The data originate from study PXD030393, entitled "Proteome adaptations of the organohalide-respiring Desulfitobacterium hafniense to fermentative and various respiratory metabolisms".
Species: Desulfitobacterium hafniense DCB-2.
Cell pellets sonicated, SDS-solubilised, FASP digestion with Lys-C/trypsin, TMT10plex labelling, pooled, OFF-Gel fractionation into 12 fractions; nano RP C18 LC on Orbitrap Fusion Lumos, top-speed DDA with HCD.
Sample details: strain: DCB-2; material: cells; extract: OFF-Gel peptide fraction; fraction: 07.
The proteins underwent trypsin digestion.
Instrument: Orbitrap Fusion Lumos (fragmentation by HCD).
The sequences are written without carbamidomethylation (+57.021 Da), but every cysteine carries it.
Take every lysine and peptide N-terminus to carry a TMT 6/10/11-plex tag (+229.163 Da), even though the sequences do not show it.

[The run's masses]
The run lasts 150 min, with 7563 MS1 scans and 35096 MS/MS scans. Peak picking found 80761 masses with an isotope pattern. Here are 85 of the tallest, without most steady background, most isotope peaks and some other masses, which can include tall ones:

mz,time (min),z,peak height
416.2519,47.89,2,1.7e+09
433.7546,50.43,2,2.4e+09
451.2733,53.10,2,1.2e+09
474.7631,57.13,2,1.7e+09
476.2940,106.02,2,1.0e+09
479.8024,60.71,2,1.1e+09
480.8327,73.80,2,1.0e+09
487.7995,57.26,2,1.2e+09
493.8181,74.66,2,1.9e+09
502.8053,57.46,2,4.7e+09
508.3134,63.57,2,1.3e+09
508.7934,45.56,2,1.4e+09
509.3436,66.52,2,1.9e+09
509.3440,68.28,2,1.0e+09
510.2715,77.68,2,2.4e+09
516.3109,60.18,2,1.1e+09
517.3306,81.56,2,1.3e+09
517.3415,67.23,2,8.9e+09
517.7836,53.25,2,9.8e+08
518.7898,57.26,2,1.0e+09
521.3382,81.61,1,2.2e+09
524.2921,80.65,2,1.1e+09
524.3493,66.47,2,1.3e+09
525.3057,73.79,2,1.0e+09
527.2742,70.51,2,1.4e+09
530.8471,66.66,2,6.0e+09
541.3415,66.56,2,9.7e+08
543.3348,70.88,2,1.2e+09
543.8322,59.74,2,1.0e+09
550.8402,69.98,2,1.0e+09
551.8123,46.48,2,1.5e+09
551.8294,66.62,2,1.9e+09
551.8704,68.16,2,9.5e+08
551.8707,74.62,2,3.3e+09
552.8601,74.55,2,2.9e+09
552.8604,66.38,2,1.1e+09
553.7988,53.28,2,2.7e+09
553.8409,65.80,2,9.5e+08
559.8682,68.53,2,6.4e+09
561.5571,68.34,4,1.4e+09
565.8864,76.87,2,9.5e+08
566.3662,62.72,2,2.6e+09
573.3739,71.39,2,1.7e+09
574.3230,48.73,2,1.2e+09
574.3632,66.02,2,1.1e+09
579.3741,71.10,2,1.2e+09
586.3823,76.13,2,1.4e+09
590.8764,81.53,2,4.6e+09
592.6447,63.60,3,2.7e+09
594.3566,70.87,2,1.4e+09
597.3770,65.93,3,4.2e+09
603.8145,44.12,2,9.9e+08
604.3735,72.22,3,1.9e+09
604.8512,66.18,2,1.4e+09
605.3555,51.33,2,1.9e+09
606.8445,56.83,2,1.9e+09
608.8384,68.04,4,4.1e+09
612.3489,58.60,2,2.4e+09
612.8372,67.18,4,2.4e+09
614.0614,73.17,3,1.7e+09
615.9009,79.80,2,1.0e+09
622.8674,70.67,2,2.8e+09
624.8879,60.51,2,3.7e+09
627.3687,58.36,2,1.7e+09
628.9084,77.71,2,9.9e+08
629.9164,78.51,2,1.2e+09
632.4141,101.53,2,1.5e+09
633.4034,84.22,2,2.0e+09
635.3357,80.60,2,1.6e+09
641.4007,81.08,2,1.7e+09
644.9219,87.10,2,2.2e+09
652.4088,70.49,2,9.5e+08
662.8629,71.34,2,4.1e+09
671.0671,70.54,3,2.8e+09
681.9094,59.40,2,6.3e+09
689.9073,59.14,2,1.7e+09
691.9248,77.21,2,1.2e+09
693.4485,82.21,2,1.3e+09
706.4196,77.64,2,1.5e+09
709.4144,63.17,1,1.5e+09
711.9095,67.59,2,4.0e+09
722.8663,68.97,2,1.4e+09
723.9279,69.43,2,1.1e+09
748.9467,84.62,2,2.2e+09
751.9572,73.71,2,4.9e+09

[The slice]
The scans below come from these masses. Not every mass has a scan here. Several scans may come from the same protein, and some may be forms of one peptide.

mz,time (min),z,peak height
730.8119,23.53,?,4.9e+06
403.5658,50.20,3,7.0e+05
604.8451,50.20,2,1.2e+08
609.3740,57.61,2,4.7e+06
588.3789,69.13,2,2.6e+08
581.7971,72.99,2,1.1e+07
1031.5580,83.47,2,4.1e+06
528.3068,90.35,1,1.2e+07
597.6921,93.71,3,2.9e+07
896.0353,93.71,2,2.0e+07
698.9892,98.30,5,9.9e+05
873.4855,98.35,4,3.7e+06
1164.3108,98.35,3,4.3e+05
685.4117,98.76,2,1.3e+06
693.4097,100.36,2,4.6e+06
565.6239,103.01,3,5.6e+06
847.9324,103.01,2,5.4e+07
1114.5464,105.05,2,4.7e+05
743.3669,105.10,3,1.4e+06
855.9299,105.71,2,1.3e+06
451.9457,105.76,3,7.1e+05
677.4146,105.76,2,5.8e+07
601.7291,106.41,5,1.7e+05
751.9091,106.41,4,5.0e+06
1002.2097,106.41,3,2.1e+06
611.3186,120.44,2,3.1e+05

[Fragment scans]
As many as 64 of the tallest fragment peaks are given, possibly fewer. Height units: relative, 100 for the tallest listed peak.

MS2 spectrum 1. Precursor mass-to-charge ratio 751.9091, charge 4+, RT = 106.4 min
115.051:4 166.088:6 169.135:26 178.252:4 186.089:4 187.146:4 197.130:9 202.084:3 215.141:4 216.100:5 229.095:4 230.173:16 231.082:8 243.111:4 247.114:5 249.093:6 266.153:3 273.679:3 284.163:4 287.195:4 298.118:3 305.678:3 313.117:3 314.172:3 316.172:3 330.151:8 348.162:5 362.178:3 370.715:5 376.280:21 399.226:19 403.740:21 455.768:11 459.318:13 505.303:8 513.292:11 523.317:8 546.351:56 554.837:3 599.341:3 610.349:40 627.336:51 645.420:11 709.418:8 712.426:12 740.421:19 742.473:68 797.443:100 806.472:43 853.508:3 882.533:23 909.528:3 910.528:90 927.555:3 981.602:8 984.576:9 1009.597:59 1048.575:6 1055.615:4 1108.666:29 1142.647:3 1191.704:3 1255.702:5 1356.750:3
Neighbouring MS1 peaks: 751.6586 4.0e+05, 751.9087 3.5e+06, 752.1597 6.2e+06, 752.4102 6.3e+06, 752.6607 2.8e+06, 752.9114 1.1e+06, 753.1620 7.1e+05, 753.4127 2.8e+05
Matched peaks:
115.051  int. GG
169.135  int. PV-CO
186.089  int. GQ
187.146  int. TI-CO
197.130  int. PV
202.084  int. NS
215.141  int. TI
216.100  int. TN
229.095  int. NN
230.173  whole tag
231.082  int. M[Oxidation]T-H2O
243.111  int. GGQ
247.114  int. VM[Oxidation]
249.093  int. M[Oxidation]T
266.153  int. PVS-H2O
273.679  y3-CH4SO^2+
284.163  int. PVS
287.195  b1
305.678  y3^2+
330.151  int. VM[Oxidation]T-H2O
348.162  int. VM[Oxidation]T
362.178  int. M[Oxidation]TI
376.280  y1
403.740  y5^2+
459.318  y2-CH4SO
505.303  y2-H2O
513.292  b3
523.317  y2
546.351  y3-CH4SO
599.341  a4
610.349  y3
627.336  b4
645.420  y4-CH4SO
709.418  y4
712.426  a5
740.421  b5
742.473  y5-CH4SO
797.443  b6
806.472  y5
882.533  a7
910.528  b7
927.555  y7-CH4SO
981.602  a8
984.576  y8-CH4SO
1009.597  b8
1048.575  y8
1055.615  y9-CH4SO
1108.666  b9
1142.647  y10-CH4SO
1191.704  b10-CH4SO
1255.702  b10
1356.750  b11
Likeliest peptide: GPENIGLVVM[Oxidation]TITNNSAGGQPVSM[Oxidation]K
ID confidence: 99%

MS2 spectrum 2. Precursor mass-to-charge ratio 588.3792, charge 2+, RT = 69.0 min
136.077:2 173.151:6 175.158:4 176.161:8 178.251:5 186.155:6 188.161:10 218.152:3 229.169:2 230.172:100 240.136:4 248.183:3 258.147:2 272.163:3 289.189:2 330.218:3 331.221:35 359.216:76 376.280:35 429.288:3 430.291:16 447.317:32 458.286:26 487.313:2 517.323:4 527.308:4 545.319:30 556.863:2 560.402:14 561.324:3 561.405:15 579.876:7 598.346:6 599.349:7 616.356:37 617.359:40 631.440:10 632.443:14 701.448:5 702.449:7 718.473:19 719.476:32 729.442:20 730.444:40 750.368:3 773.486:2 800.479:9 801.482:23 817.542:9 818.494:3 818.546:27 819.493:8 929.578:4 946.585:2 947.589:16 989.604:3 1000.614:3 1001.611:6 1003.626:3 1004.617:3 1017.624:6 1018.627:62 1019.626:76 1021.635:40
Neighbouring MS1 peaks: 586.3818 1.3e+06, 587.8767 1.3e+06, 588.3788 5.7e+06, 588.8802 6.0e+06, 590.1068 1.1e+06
Matched peaks:
230.172  whole tag
240.136  int. VSA-H2O
258.147  int. VSA
272.163  int. SAL
331.221  a1
359.216  b1
376.280  y1
430.291  a2
447.317  y2
458.286  b2
517.323  a3
527.308  b3-H2O
545.319  b3
560.402  y3
598.346  b4-H2O
616.356  b4
631.440  y4
701.448  y5-NH3
718.473  y5
729.442  b5
800.479  b6
817.542  y6
Likeliest peptide: EVSALAK
ID confidence: 99%

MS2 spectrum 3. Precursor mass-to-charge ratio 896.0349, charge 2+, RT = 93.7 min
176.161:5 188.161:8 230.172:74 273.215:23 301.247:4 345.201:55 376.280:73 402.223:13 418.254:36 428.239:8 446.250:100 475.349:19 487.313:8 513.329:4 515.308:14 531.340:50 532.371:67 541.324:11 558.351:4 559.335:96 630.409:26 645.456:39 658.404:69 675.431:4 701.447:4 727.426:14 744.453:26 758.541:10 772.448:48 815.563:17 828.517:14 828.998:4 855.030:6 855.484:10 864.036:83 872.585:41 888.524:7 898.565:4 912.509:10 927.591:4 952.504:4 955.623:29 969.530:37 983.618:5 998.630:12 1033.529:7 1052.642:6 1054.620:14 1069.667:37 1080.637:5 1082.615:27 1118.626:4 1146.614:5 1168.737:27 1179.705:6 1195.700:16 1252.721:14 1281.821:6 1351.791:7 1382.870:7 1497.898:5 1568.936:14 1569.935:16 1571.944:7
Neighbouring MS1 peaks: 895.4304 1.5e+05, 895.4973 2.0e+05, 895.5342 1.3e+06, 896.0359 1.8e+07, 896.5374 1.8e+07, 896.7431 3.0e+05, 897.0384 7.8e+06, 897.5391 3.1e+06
Matched peaks:
230.172  whole tag
345.201  b1
376.280  y1
418.254  a2
428.239  b2-H2O
446.250  b2
475.349  y2
531.340  a3
532.371  y3
541.324  b3-H2O
559.335  b3
630.409  a4
645.456  y4
658.404  b4
744.453  a5
758.541  y5
772.448  b5
815.563  y6
855.484  b6-CH4SO
864.036  prec-CH4SO^2+
872.585  y7
912.509  b7-CH4SO
955.623  y8-CH4SO
969.530  b8-CH4SO
1033.529  b8
1069.667  y9-CH4SO
1082.615  b9-CH4SO
1118.626  a9
1146.614  b9
1168.737  y10-CH4SO
1195.700  b10-CH4SO
1252.721  b11-CH4SO
1281.821  y11-CH4SO
1351.791  b12-CH4SO
1382.870  y12-CH4SO
Likeliest peptide: DTIVNM[Oxidation]GGLLGVK
ID confidence: 99%

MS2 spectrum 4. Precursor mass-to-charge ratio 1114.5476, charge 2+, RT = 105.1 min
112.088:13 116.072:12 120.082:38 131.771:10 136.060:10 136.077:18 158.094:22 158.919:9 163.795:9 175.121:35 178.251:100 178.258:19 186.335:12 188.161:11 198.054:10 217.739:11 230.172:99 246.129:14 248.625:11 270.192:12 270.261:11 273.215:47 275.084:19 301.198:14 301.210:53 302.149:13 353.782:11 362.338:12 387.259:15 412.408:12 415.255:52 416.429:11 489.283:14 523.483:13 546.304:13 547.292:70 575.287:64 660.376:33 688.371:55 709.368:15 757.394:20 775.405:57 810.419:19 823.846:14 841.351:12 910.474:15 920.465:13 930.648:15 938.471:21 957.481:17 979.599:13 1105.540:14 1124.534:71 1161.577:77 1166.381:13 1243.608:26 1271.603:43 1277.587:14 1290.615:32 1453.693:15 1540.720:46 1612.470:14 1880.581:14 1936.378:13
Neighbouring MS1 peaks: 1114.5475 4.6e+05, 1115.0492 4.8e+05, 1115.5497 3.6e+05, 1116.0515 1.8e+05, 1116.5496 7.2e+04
Matched peaks:
112.088  imm R-NH3
120.082  imm F
136.077  imm Y
158.094  y1-NH3
175.121  y1
230.172  whole tag
273.215  a1
275.084  int. NC
301.210  b1
302.149  y3-NH3
387.259  a2
415.255  b2
489.283  y5
546.304  y6
547.292  a3
575.287  b3
660.376  a4
688.371  b4
709.368  y7
757.394  b5-H2O
775.405  b5
810.419  y8
910.474  a6
920.465  b6-H2O
938.471  b6
957.481  y9
1105.540  prec-H2O^2+
1124.534  b8
1161.577  y11
1243.608  a9
1271.603  b9
1290.615  y12
1453.693  y13
1540.720  y14
Likeliest peptide: ANCISYEGFFTYGGLSGR
ID confidence: 99%

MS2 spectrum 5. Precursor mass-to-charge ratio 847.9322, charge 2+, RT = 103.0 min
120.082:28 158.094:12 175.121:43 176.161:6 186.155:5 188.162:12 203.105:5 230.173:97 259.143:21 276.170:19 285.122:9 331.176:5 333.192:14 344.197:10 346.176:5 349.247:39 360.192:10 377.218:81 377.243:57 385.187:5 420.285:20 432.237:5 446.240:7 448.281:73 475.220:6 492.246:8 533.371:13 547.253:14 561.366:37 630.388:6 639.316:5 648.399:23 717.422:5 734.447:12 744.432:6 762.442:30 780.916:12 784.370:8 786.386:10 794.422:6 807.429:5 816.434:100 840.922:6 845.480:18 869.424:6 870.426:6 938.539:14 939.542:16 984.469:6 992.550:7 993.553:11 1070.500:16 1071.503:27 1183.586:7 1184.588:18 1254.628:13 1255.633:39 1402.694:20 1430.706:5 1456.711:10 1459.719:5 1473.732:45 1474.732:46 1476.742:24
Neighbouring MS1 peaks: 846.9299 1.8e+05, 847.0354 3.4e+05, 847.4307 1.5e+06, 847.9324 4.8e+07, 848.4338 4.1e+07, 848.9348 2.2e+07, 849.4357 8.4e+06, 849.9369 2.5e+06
Matched peaks:
120.082  imm F
158.094  y1-NH3
175.121  y1
203.105  int. TT
230.173  whole tag
259.143  y2-NH3
276.170  y2
349.247  a1
360.192  y3-NH3
377.218  y3
377.243  b1
385.187  y6-NH3^2+
420.285  a2
448.281  b2
475.220  y4-NH3
492.246  y4
533.371  a3
561.366  b3
630.388  b4-H2O
639.316  y5
648.399  b4
734.447  a5
744.432  b5-H2O
762.442  b5
786.386  y6
845.480  b6-CH4SO
869.424  y7-CH4SO
870.426  y7-CH4SO isotope
992.550  b7-CH4SO
1070.500  y9-CH4SO
1183.586  y10-CH4SO
1254.628  y11-CH4SO
Likeliest peptide: FAISNM[Oxidation]FFDTTR
ID confidence: 99%

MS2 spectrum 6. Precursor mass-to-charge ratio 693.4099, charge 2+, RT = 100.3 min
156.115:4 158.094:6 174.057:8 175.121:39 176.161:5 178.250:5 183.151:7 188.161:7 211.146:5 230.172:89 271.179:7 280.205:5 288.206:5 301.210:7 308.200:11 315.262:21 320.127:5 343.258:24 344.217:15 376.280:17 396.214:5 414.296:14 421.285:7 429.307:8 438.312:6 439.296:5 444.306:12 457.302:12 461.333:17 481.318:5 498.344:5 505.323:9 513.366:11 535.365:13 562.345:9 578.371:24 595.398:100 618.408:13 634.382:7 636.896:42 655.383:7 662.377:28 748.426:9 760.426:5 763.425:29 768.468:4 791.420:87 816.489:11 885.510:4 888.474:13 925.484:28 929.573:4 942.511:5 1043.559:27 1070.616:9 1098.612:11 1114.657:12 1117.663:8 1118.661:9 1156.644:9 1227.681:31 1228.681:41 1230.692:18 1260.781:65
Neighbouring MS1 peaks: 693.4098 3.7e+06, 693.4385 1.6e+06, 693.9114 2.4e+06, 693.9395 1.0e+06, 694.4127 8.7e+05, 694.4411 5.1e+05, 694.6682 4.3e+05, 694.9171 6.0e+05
Matched peaks:
158.094  y1-NH3
175.121  y1
183.151  int. PI-CO
211.146  int. PI
230.172  whole tag
271.179  y2-NH3
288.206  y2
308.200  int. PPI
315.262  a1
320.127  int. TW[Dioxidation]
343.258  b1
421.285  int. PPIL
444.306  b2
481.318  y4-NH3
498.344  y4
578.371  y5-NH3
595.398  y5
634.382  a3
662.377  b3
763.425  a4
791.420  b4
888.474  b5
925.484  y7-NH3
942.511  y7
1043.559  y8
1070.616  a7
1098.612  b7
Likeliest peptide: ITW[Dioxidation]EPPILR
ID confidence: 90%

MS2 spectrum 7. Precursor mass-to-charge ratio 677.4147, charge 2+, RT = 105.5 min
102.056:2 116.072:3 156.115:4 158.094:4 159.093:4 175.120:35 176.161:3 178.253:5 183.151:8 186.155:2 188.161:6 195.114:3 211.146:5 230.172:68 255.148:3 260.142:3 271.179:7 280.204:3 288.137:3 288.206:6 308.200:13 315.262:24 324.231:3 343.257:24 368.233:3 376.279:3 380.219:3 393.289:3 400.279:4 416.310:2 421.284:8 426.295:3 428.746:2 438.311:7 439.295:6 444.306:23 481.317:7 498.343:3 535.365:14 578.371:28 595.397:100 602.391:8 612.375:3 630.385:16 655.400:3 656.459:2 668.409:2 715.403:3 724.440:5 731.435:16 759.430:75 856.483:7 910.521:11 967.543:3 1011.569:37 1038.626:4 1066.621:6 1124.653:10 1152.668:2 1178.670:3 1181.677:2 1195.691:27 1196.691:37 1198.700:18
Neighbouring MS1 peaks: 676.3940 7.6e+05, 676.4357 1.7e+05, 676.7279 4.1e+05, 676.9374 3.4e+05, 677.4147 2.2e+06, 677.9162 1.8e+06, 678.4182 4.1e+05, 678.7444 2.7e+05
Against scan 6, this peptide measures about 31.99 Da lighter. Recurring here: that scan's b1, b2, y1, y2, y4 and y5. Moved by the same mass: scan 6's b3 to 630.385, b4 to 759.430, b5 to 856.483, b7 to 1066.621, y7 to 910.521.
Matched peaks:
102.056  imm E
158.094  y1-NH3
159.093  imm W
175.120  y1
183.151  int. PI-CO
195.114  int. PP
211.146  int. PI
230.172  whole tag
260.142  int. TW-CO
271.179  y2-NH3
288.137  int. TW
288.206  y2
308.200  int. PPI
315.262  a1
324.231  int. PIL
343.257  b1
416.310  a2
421.284  int. PPIL
426.295  b2-H2O
444.306  b2
481.317  y4-NH3
498.343  y4
578.371  y5-NH3
595.397  y5
602.391  a3
612.375  b3-H2O
630.385  b3
668.409  prec-H2O^2+
724.440  y6
731.435  a4
759.430  b4
856.483  b5
910.521  y7
1011.569  y8
1038.626  a7
1066.621  b7
Likeliest peptide: ITWEPPILR
ID confidence: 99%

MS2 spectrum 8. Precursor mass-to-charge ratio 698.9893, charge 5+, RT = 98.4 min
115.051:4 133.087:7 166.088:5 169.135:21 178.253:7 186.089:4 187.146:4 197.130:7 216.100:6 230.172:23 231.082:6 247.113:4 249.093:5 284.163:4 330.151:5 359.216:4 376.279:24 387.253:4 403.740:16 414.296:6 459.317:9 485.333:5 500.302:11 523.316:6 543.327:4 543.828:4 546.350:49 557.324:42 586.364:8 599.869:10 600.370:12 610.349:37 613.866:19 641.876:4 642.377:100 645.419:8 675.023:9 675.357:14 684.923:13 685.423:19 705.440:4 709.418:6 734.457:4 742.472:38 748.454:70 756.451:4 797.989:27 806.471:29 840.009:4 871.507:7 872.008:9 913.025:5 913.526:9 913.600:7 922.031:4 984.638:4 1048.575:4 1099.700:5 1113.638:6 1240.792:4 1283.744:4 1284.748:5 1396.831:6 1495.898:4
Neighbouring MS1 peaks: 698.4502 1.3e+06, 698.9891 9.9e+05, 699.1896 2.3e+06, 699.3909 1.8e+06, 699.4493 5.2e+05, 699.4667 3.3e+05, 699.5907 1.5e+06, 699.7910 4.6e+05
Compared with scan 1, the neutral mass is about 486.30 Da heavier. Recurring here: that scan's y1, y2, y3, y4, y5, y5^2+ and y8. Shifted by that mass: that scan's b4 to 1113.638 (b6 here), b6 to 1283.744 (b8 here), b7 to 1396.831 (b9 here), b8 to 1495.898 (b10 here).
Matched peaks:
115.051  int. GG
169.135  int. PV-CO
186.089  int. GQ
197.130  int. PV
216.100  int. TN
230.172  whole tag
231.082  int. M[Oxidation]T-H2O
247.113  int. VM[Oxidation]
249.093  int. M[Oxidation]T
284.163  int. PVS
359.216  b1
376.279  y1
387.253  b3^2+
403.740  y5^2+
459.317  y2-CH4SO
500.302  b5^2+
523.316  y2
546.350  y3-CH4SO
557.324  b6^2+
610.349  y3
613.866  b7^2+
642.377  b8^2+
645.419  y4-CH4SO
709.418  y4
742.472  y5-CH4SO
748.454  b10^2+
797.989  b11^2+
806.471  y5
871.507  b12^2+
872.008  b12^2+ isotope
913.025  b13-H2O^2+
913.526  b13-NH3^2+
922.031  b13^2+
1048.575  y8
1113.638  b6
1283.744  b8
1284.748  b8 isotope
1396.831  b9
1495.898  b10
Likeliest peptide: EKGPENIGLVVM[Oxidation]TITNNSAGGQPVSM[Oxidation]K
ID confidence: 99%

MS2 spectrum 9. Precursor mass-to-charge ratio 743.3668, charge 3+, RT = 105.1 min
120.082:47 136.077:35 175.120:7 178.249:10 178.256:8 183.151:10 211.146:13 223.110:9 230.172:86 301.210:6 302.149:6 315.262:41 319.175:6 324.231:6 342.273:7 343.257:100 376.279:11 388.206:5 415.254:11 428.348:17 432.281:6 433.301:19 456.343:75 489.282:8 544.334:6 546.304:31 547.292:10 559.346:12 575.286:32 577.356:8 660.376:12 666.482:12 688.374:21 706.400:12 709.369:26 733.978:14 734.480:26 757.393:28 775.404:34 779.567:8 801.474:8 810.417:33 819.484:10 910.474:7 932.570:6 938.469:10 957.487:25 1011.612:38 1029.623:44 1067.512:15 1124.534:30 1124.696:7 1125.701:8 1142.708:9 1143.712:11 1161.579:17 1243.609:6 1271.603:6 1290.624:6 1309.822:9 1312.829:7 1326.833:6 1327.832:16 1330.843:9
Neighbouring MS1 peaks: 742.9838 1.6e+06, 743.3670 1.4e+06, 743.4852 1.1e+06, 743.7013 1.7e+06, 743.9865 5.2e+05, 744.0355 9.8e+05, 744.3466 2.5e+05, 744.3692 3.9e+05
Same neutral mass as scan 4, in a different charge state and at about the same time. Recurring here: scan 4's y1, y5, y6, y7, y8, y9, y11 and y12.
Matched peaks:
120.082  imm F
136.077  imm Y
175.120  y1
230.172  whole tag
301.210  b1
302.149  y3-NH3
319.175  y3
415.254  b2
489.282  y5
546.304  y6
547.292  a3
575.286  b3
660.376  a4
688.374  b4
709.369  y7
757.393  b5-H2O
775.404  b5
810.417  y8
910.474  a6
938.469  b6
957.487  y9
1067.512  b7
1124.534  b8
1161.579  y11
1243.609  a9
1271.603  b9
1290.624  y12
Likeliest peptide: ANCISYEGFFTYGGLSGR
ID confidence: 99%

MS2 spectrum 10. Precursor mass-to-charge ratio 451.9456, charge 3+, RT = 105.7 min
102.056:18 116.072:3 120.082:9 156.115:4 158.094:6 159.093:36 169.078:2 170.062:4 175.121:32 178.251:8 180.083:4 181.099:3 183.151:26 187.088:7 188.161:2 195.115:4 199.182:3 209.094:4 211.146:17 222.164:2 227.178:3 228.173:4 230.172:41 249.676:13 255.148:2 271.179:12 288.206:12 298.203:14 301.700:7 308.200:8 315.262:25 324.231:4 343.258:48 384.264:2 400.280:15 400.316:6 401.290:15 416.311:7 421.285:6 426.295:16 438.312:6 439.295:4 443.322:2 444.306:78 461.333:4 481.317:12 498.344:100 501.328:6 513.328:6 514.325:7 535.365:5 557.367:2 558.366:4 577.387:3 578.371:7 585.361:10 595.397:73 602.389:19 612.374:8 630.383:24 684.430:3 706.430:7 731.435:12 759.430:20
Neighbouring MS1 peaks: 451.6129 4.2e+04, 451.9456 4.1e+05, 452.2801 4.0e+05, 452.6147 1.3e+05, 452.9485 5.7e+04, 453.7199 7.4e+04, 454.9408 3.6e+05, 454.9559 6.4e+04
Same neutral mass as scan 7, at another charge and at about the same time. The peaks in common include that scan's b1, b2, b3, b4, y1, y2, y4 and y5.
Matched peaks:
102.056  imm E
158.094  y1-NH3
159.093  imm W
175.121  y1
183.151  int. PI-CO
195.115  int. PP
199.182  int. IL-CO
211.146  int. PI
227.178  int. IL
230.172  whole tag
249.676  y4^2+
271.179  y2-NH3
288.206  y2
298.203  y5^2+
308.200  int. PPI
315.262  a1
324.231  int. PIL
343.258  b1
384.264  y3-NH3
401.290  y3
416.311  a2
421.285  int. PPIL
426.295  b2-H2O
444.306  b2
481.317  y4-NH3
498.344  y4
578.371  y5-NH3
595.397  y5
602.389  a3
612.374  b3-H2O
630.383  b3
706.430  y6-H2O
731.435  a4
759.430  b4
Likeliest peptide: ITWEPPILR
ID confidence: 99%

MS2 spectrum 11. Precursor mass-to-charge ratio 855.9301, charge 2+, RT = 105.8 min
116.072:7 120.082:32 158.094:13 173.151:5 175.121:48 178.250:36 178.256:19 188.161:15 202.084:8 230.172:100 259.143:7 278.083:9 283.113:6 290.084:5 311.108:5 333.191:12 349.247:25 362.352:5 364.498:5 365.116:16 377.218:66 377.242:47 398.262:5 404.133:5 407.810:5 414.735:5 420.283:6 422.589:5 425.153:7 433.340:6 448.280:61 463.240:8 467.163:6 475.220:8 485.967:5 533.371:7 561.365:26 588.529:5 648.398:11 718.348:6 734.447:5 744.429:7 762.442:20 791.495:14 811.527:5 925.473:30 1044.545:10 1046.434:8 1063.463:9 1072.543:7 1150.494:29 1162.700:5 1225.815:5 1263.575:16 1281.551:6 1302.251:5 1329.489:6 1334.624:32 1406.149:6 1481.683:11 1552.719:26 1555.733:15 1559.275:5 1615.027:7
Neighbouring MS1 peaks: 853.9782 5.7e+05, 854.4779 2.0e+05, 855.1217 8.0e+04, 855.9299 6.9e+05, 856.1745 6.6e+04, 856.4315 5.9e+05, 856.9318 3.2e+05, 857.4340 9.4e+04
Against scan 5, this peptide measures about 16.00 Da heavier. The peaks in common include that scan's b1, b2, b3, b4, b5, y1 and y3.
Matched peaks:
120.082  imm F
158.094  y1-NH3
175.121  y1
202.084  int. SN
230.172  whole tag
259.143  y2-NH3
278.083  int. NM[Dioxidation]
283.113  int. M[Dioxidation]F-CO
311.108  int. M[Dioxidation]F
349.247  a1
365.116  int. SNM[Dioxidation]
377.218  y3
377.242  b1
420.283  a2
425.153  int. NM[Dioxidation]F
448.280  b2
475.220  y4-NH3
533.371  a3
561.365  b3
648.398  b4
734.447  a5
744.429  b5-H2O
762.442  b5
925.473  b6
1044.545  a7
1046.434  y8-NH3
1063.463  y8
1072.543  b7
1150.494  y9
1263.575  y10
Likeliest peptide: FAISNM[Dioxidation]FFDTTR
ID confidence: 90%

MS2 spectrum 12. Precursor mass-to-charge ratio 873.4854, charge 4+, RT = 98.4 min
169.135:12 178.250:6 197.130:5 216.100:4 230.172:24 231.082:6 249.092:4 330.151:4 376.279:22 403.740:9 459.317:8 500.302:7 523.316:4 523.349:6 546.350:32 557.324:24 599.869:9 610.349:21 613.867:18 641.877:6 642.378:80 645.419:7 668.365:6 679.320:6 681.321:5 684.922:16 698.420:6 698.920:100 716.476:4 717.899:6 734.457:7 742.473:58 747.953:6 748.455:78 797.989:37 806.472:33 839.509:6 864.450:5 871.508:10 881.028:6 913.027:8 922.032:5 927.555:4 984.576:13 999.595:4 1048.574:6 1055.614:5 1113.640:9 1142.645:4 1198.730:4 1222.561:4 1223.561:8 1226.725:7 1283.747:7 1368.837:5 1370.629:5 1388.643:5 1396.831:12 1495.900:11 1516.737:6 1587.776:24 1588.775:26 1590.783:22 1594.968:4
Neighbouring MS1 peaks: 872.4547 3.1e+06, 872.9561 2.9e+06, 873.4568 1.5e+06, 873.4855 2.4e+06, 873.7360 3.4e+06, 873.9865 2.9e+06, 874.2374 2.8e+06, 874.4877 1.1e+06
Same neutral mass as scan 8, in a different charge state and at about the same time. Recurring here: scan 8's b12^2+, b13^2+, y1, y2, y3, y5, y5^2+ and y8.
Matched peaks:
169.135  int. PV-CO
197.130  int. PV
216.100  int. TN
230.172  whole tag
231.082  int. M[Oxidation]T-H2O
249.092  int. M[Oxidation]T
376.279  y1
403.740  y5^2+
459.317  y2-CH4SO
500.302  b5^2+
523.316  y2
546.350  y3-CH4SO
557.324  b6^2+
610.349  y3
613.867  b7^2+
642.378  b8^2+
645.419  y4-CH4SO
698.920  b9^2+
716.476  b2
742.473  y5-CH4SO
748.455  b10^2+
797.989  b11^2+
806.472  y5
871.508  b12^2+
913.027  b13-H2O^2+
922.032  b13^2+
927.555  y7-CH4SO
984.576  y8-CH4SO
999.595  b5
1048.574  y8
1055.614  y9-CH4SO
1113.640  b6
1142.645  y10-CH4SO
1198.730  a7
1226.725  b7
1283.747  b8
1368.837  a9
1396.831  b9
1495.900  b10
1594.968  b11
Likeliest peptide: EKGPENIGLVVM[Oxidation]TITNNSAGGQPVSM[Oxidation]K
ID confidence: 99%

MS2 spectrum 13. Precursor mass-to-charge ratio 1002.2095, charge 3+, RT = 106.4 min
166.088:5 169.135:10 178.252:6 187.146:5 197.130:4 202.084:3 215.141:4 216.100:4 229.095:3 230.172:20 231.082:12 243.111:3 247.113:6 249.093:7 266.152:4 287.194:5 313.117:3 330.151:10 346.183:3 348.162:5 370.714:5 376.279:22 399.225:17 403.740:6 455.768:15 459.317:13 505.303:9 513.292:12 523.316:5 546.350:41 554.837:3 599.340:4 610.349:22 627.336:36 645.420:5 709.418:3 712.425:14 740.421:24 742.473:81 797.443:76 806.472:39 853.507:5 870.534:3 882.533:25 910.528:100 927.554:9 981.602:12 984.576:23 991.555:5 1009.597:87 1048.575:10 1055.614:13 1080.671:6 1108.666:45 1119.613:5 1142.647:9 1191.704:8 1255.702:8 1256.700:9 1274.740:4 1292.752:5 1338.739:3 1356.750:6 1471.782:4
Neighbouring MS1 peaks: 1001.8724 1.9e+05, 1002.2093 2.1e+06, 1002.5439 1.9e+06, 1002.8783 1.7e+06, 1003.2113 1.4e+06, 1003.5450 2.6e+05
Same neutral mass as scan 1, at another charge and at about the same time. Recurring here: that scan's b11, y1, y2, y3, y4, y5, y5^2+ and y8.
Matched peaks:
169.135  int. PV-CO
187.146  int. TI-CO
197.130  int. PV
202.084  int. NS
215.141  int. TI
216.100  int. TN
229.095  int. NN
230.172  whole tag
231.082  int. M[Oxidation]T-H2O
243.111  int. GGQ
247.113  int. VM[Oxidation]
249.093  int. M[Oxidation]T
287.194  b1
330.151  int. VM[Oxidation]T-H2O
346.183  int. VVM[Oxidation]
348.162  int. VM[Oxidation]T
376.279  y1
403.740  y5^2+
459.317  y2-CH4SO
505.303  y2-H2O
513.292  b3
523.316  y2
546.350  y3-CH4SO
599.340  a4
610.349  y3
627.336  b4
645.420  y4-CH4SO
709.418  y4
712.425  a5
740.421  b5
742.473  y5-CH4SO
797.443  b6
806.472  y5
870.534  y6-CH4SO
882.533  a7
910.528  b7
927.554  y7-CH4SO
981.602  a8
984.576  y8-CH4SO
991.555  y7
1009.597  b8
1048.575  y8
1055.614  y9-CH4SO
1080.671  a9
1108.666  b9
1119.613  y9
1142.647  y10-CH4SO
1191.704  b10-CH4SO
1255.702  b10
1256.700  b10 isotope
1292.752  b11-CH4SO
1338.739  b11-H2O
1356.750  b11
1471.782  y13-CH4SO
Likeliest peptide: GPENIGLVVM[Oxidation]TITNNSAGGQPVSM[Oxidation]K
ID confidence: 99%

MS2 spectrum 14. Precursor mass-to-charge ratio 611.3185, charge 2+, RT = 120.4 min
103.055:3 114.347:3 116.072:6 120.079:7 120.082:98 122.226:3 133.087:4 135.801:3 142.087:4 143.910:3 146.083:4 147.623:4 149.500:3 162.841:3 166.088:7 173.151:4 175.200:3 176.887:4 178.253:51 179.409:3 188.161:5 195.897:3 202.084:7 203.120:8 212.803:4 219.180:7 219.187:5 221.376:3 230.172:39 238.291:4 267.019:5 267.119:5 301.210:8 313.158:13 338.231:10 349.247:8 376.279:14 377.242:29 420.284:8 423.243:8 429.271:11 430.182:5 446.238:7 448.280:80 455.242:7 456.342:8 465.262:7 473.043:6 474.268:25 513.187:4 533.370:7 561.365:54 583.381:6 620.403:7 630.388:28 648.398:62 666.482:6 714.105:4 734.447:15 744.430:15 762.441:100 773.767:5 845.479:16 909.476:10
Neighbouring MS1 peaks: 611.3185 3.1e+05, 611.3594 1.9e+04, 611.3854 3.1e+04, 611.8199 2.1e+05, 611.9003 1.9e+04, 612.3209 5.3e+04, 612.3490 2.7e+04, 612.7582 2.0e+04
Compared with scan 5, this peptide measures about 473.23 Da lighter. The peaks in common include that scan's b1, b2, b3, b4 and b5. Shifted by that mass: that scan's y5 to 166.088 (y1 here), y6 to 313.158 (y2 here).
Matched peaks:
120.082  imm F
166.088  y1
202.084  int. SN
230.172  whole tag
313.158  y2
349.247  a1
377.242  b1
420.284  a2
448.280  b2
533.370  a3
561.365  b3
620.403  a4
630.388  b4-H2O
648.398  b4
734.447  a5
744.430  b5-H2O
762.441  b5
845.479  b6-CH4SO
909.476  b6
Likeliest peptide: FAISNM[Oxidation]FF
ID confidence: 99%

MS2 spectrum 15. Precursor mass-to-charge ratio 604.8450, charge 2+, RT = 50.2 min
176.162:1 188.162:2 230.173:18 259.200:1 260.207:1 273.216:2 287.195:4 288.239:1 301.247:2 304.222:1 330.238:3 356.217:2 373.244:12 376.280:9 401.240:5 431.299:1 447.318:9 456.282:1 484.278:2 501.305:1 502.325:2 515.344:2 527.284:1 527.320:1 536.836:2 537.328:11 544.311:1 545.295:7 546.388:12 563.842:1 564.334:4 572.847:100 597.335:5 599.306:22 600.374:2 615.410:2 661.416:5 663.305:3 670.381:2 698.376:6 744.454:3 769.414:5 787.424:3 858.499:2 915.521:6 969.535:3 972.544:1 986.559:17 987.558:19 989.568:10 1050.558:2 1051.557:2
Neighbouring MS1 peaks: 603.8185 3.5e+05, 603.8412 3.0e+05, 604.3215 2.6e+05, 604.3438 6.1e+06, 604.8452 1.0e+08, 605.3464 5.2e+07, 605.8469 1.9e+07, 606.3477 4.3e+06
Matched peaks:
230.173  whole tag
259.200  a1
287.195  b1
373.244  a2
376.280  y1
401.240  b2
447.318  y2
484.278  b3-CH4SO
546.388  y3
572.847  prec-CH4SO^2+
599.306  b4-CH4SO
661.416  y4
663.305  b4
698.376  b5-CH4SO
744.454  y5-CH4SO
769.414  b6-CH4SO
858.499  y6-CH4SO
Likeliest peptide: GNM[Oxidation]DVAK
ID confidence: 99%

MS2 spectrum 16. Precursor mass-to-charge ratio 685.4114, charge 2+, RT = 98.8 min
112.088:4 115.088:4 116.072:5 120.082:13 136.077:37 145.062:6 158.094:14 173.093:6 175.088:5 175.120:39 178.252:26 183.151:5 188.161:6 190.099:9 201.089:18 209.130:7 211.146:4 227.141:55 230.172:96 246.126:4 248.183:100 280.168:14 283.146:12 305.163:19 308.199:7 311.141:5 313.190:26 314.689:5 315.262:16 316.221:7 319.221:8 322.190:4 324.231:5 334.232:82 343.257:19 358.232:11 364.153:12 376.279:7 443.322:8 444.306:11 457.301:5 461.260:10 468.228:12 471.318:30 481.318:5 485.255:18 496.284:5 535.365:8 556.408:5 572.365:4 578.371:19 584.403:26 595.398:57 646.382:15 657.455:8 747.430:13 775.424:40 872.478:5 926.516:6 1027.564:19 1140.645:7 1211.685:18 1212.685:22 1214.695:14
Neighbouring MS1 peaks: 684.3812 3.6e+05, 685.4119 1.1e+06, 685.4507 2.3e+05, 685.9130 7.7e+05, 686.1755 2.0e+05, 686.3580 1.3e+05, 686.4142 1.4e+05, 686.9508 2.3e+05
Compared with scan 10, the neutral mass is about 15.99 Da heavier. Recurring here: scan 10's b1, b2, y1 and y5. Shifted by that mass: that scan's b3 to 646.382, b4 to 775.424.
Matched peaks:
112.088  imm R-NH3
158.094  y1-NH3
175.120  y1
230.172  whole tag
308.199  int. PPI
315.262  a1
324.231  int. PIL
343.257  b1
444.306  b2
481.318  y4-NH3
578.371  y5-NH3
595.398  y5
646.382  b3
747.430  a4
775.424  b4
872.478  b5
926.516  y7
1027.564  y8
Likeliest peptide: ITW[Oxidation]EPPILR
ID confidence: 90%

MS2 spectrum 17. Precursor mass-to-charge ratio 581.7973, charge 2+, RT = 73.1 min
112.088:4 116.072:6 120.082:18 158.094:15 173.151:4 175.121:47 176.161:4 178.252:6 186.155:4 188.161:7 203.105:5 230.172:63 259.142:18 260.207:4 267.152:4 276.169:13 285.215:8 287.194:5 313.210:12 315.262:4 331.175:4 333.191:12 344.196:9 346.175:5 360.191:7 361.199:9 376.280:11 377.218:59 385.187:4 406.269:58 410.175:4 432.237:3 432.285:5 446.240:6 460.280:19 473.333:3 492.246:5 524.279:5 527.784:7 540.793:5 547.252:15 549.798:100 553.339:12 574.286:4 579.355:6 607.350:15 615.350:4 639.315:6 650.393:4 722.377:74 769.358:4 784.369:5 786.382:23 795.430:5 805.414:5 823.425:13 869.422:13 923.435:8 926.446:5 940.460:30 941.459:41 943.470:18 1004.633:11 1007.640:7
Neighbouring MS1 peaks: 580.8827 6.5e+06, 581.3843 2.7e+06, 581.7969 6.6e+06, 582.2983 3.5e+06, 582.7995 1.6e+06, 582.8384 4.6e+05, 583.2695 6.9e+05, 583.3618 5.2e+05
Relative to scan 5, the neutral mass is about 532.27 Da lighter. Shared peaks include that scan's y1, y2, y3, y4 and y5.
Matched peaks:
112.088  imm R-NH3
120.082  imm F
158.094  y1-NH3
175.121  y1
230.172  whole tag
259.142  y2-NH3
276.169  y2
360.191  y3-NH3
377.218  y3
385.187  y6-NH3^2+
410.175  int. FFD
460.280  b2-CH4SO
492.246  y4
524.279  b2
549.798  prec-CH4SO^2+
607.350  b3-CH4SO
639.315  y5
722.377  b4-CH4SO
769.358  y6-NH3
786.382  b4
823.425  b5-CH4SO
869.422  b5-H2O
Likeliest peptide: M[Oxidation]FFDTTR
ID confidence: 99%

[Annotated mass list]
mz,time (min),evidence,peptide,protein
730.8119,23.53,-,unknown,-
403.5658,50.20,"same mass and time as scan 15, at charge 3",GNM[Oxidation]DVAK,tnaA
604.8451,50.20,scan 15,GNM[Oxidation]DVAK,tnaA
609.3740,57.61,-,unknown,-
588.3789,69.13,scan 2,EVSALAK,tnaA
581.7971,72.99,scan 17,M[Oxidation]FFDTTR,tnaA
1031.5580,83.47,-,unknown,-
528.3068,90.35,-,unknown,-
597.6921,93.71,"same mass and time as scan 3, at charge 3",DTIVNM[Oxidation]GGLLGVK,tnaA
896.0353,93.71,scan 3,DTIVNM[Oxidation]GGLLGVK,tnaA
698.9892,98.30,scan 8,EKGPENIGLVVM[Oxidation]TITNNSAGGQPVSM[Oxidation]K,tnaA
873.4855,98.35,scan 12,EKGPENIGLVVM[Oxidation]TITNNSAGGQPVSM[Oxidation]K,tnaA
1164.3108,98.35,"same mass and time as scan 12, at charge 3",EKGPENIGLVVM[Oxidation]TITNNSAGGQPVSM[Oxidation]K,tnaA
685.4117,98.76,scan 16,ITW[Oxidation]EPPILR,tnaA
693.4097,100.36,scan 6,ITW[Dioxidation]EPPILR,tnaA
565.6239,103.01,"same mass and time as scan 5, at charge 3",FAISNM[Oxidation]FFDTTR,tnaA
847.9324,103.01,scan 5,FAISNM[Oxidation]FFDTTR,tnaA
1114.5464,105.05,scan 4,ANCISYEGFFTYGGLSGR,tnaA
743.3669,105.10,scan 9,ANCISYEGFFTYGGLSGR,tnaA
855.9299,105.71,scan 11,FAISNM[Dioxidation]FFDTTR,tnaA
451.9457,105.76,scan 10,ITWEPPILR,tnaA
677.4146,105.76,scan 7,ITWEPPILR,tnaA
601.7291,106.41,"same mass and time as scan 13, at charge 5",GPENIGLVVM[Oxidation]TITNNSAGGQPVSM[Oxidation]K,tnaA
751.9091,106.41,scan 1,GPENIGLVVM[Oxidation]TITNNSAGGQPVSM[Oxidation]K,tnaA
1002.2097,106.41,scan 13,GPENIGLVVM[Oxidation]TITNNSAGGQPVSM[Oxidation]K,tnaA
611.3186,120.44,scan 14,FAISNM[Oxidation]FF,tnaA

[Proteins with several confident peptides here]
- Scans 1, 2, 3, 4, 5, 6, 7, 8, 9, 10, 11, 12, 13, 14, 15, 16 and 17: 10 peptides of Tryptophanase (tnaA, Q24Q61). These scans cover residues 123-134, 163-169, 176-202, 206-212, 265-277, 289-306 and 449-457 of its 467 residues.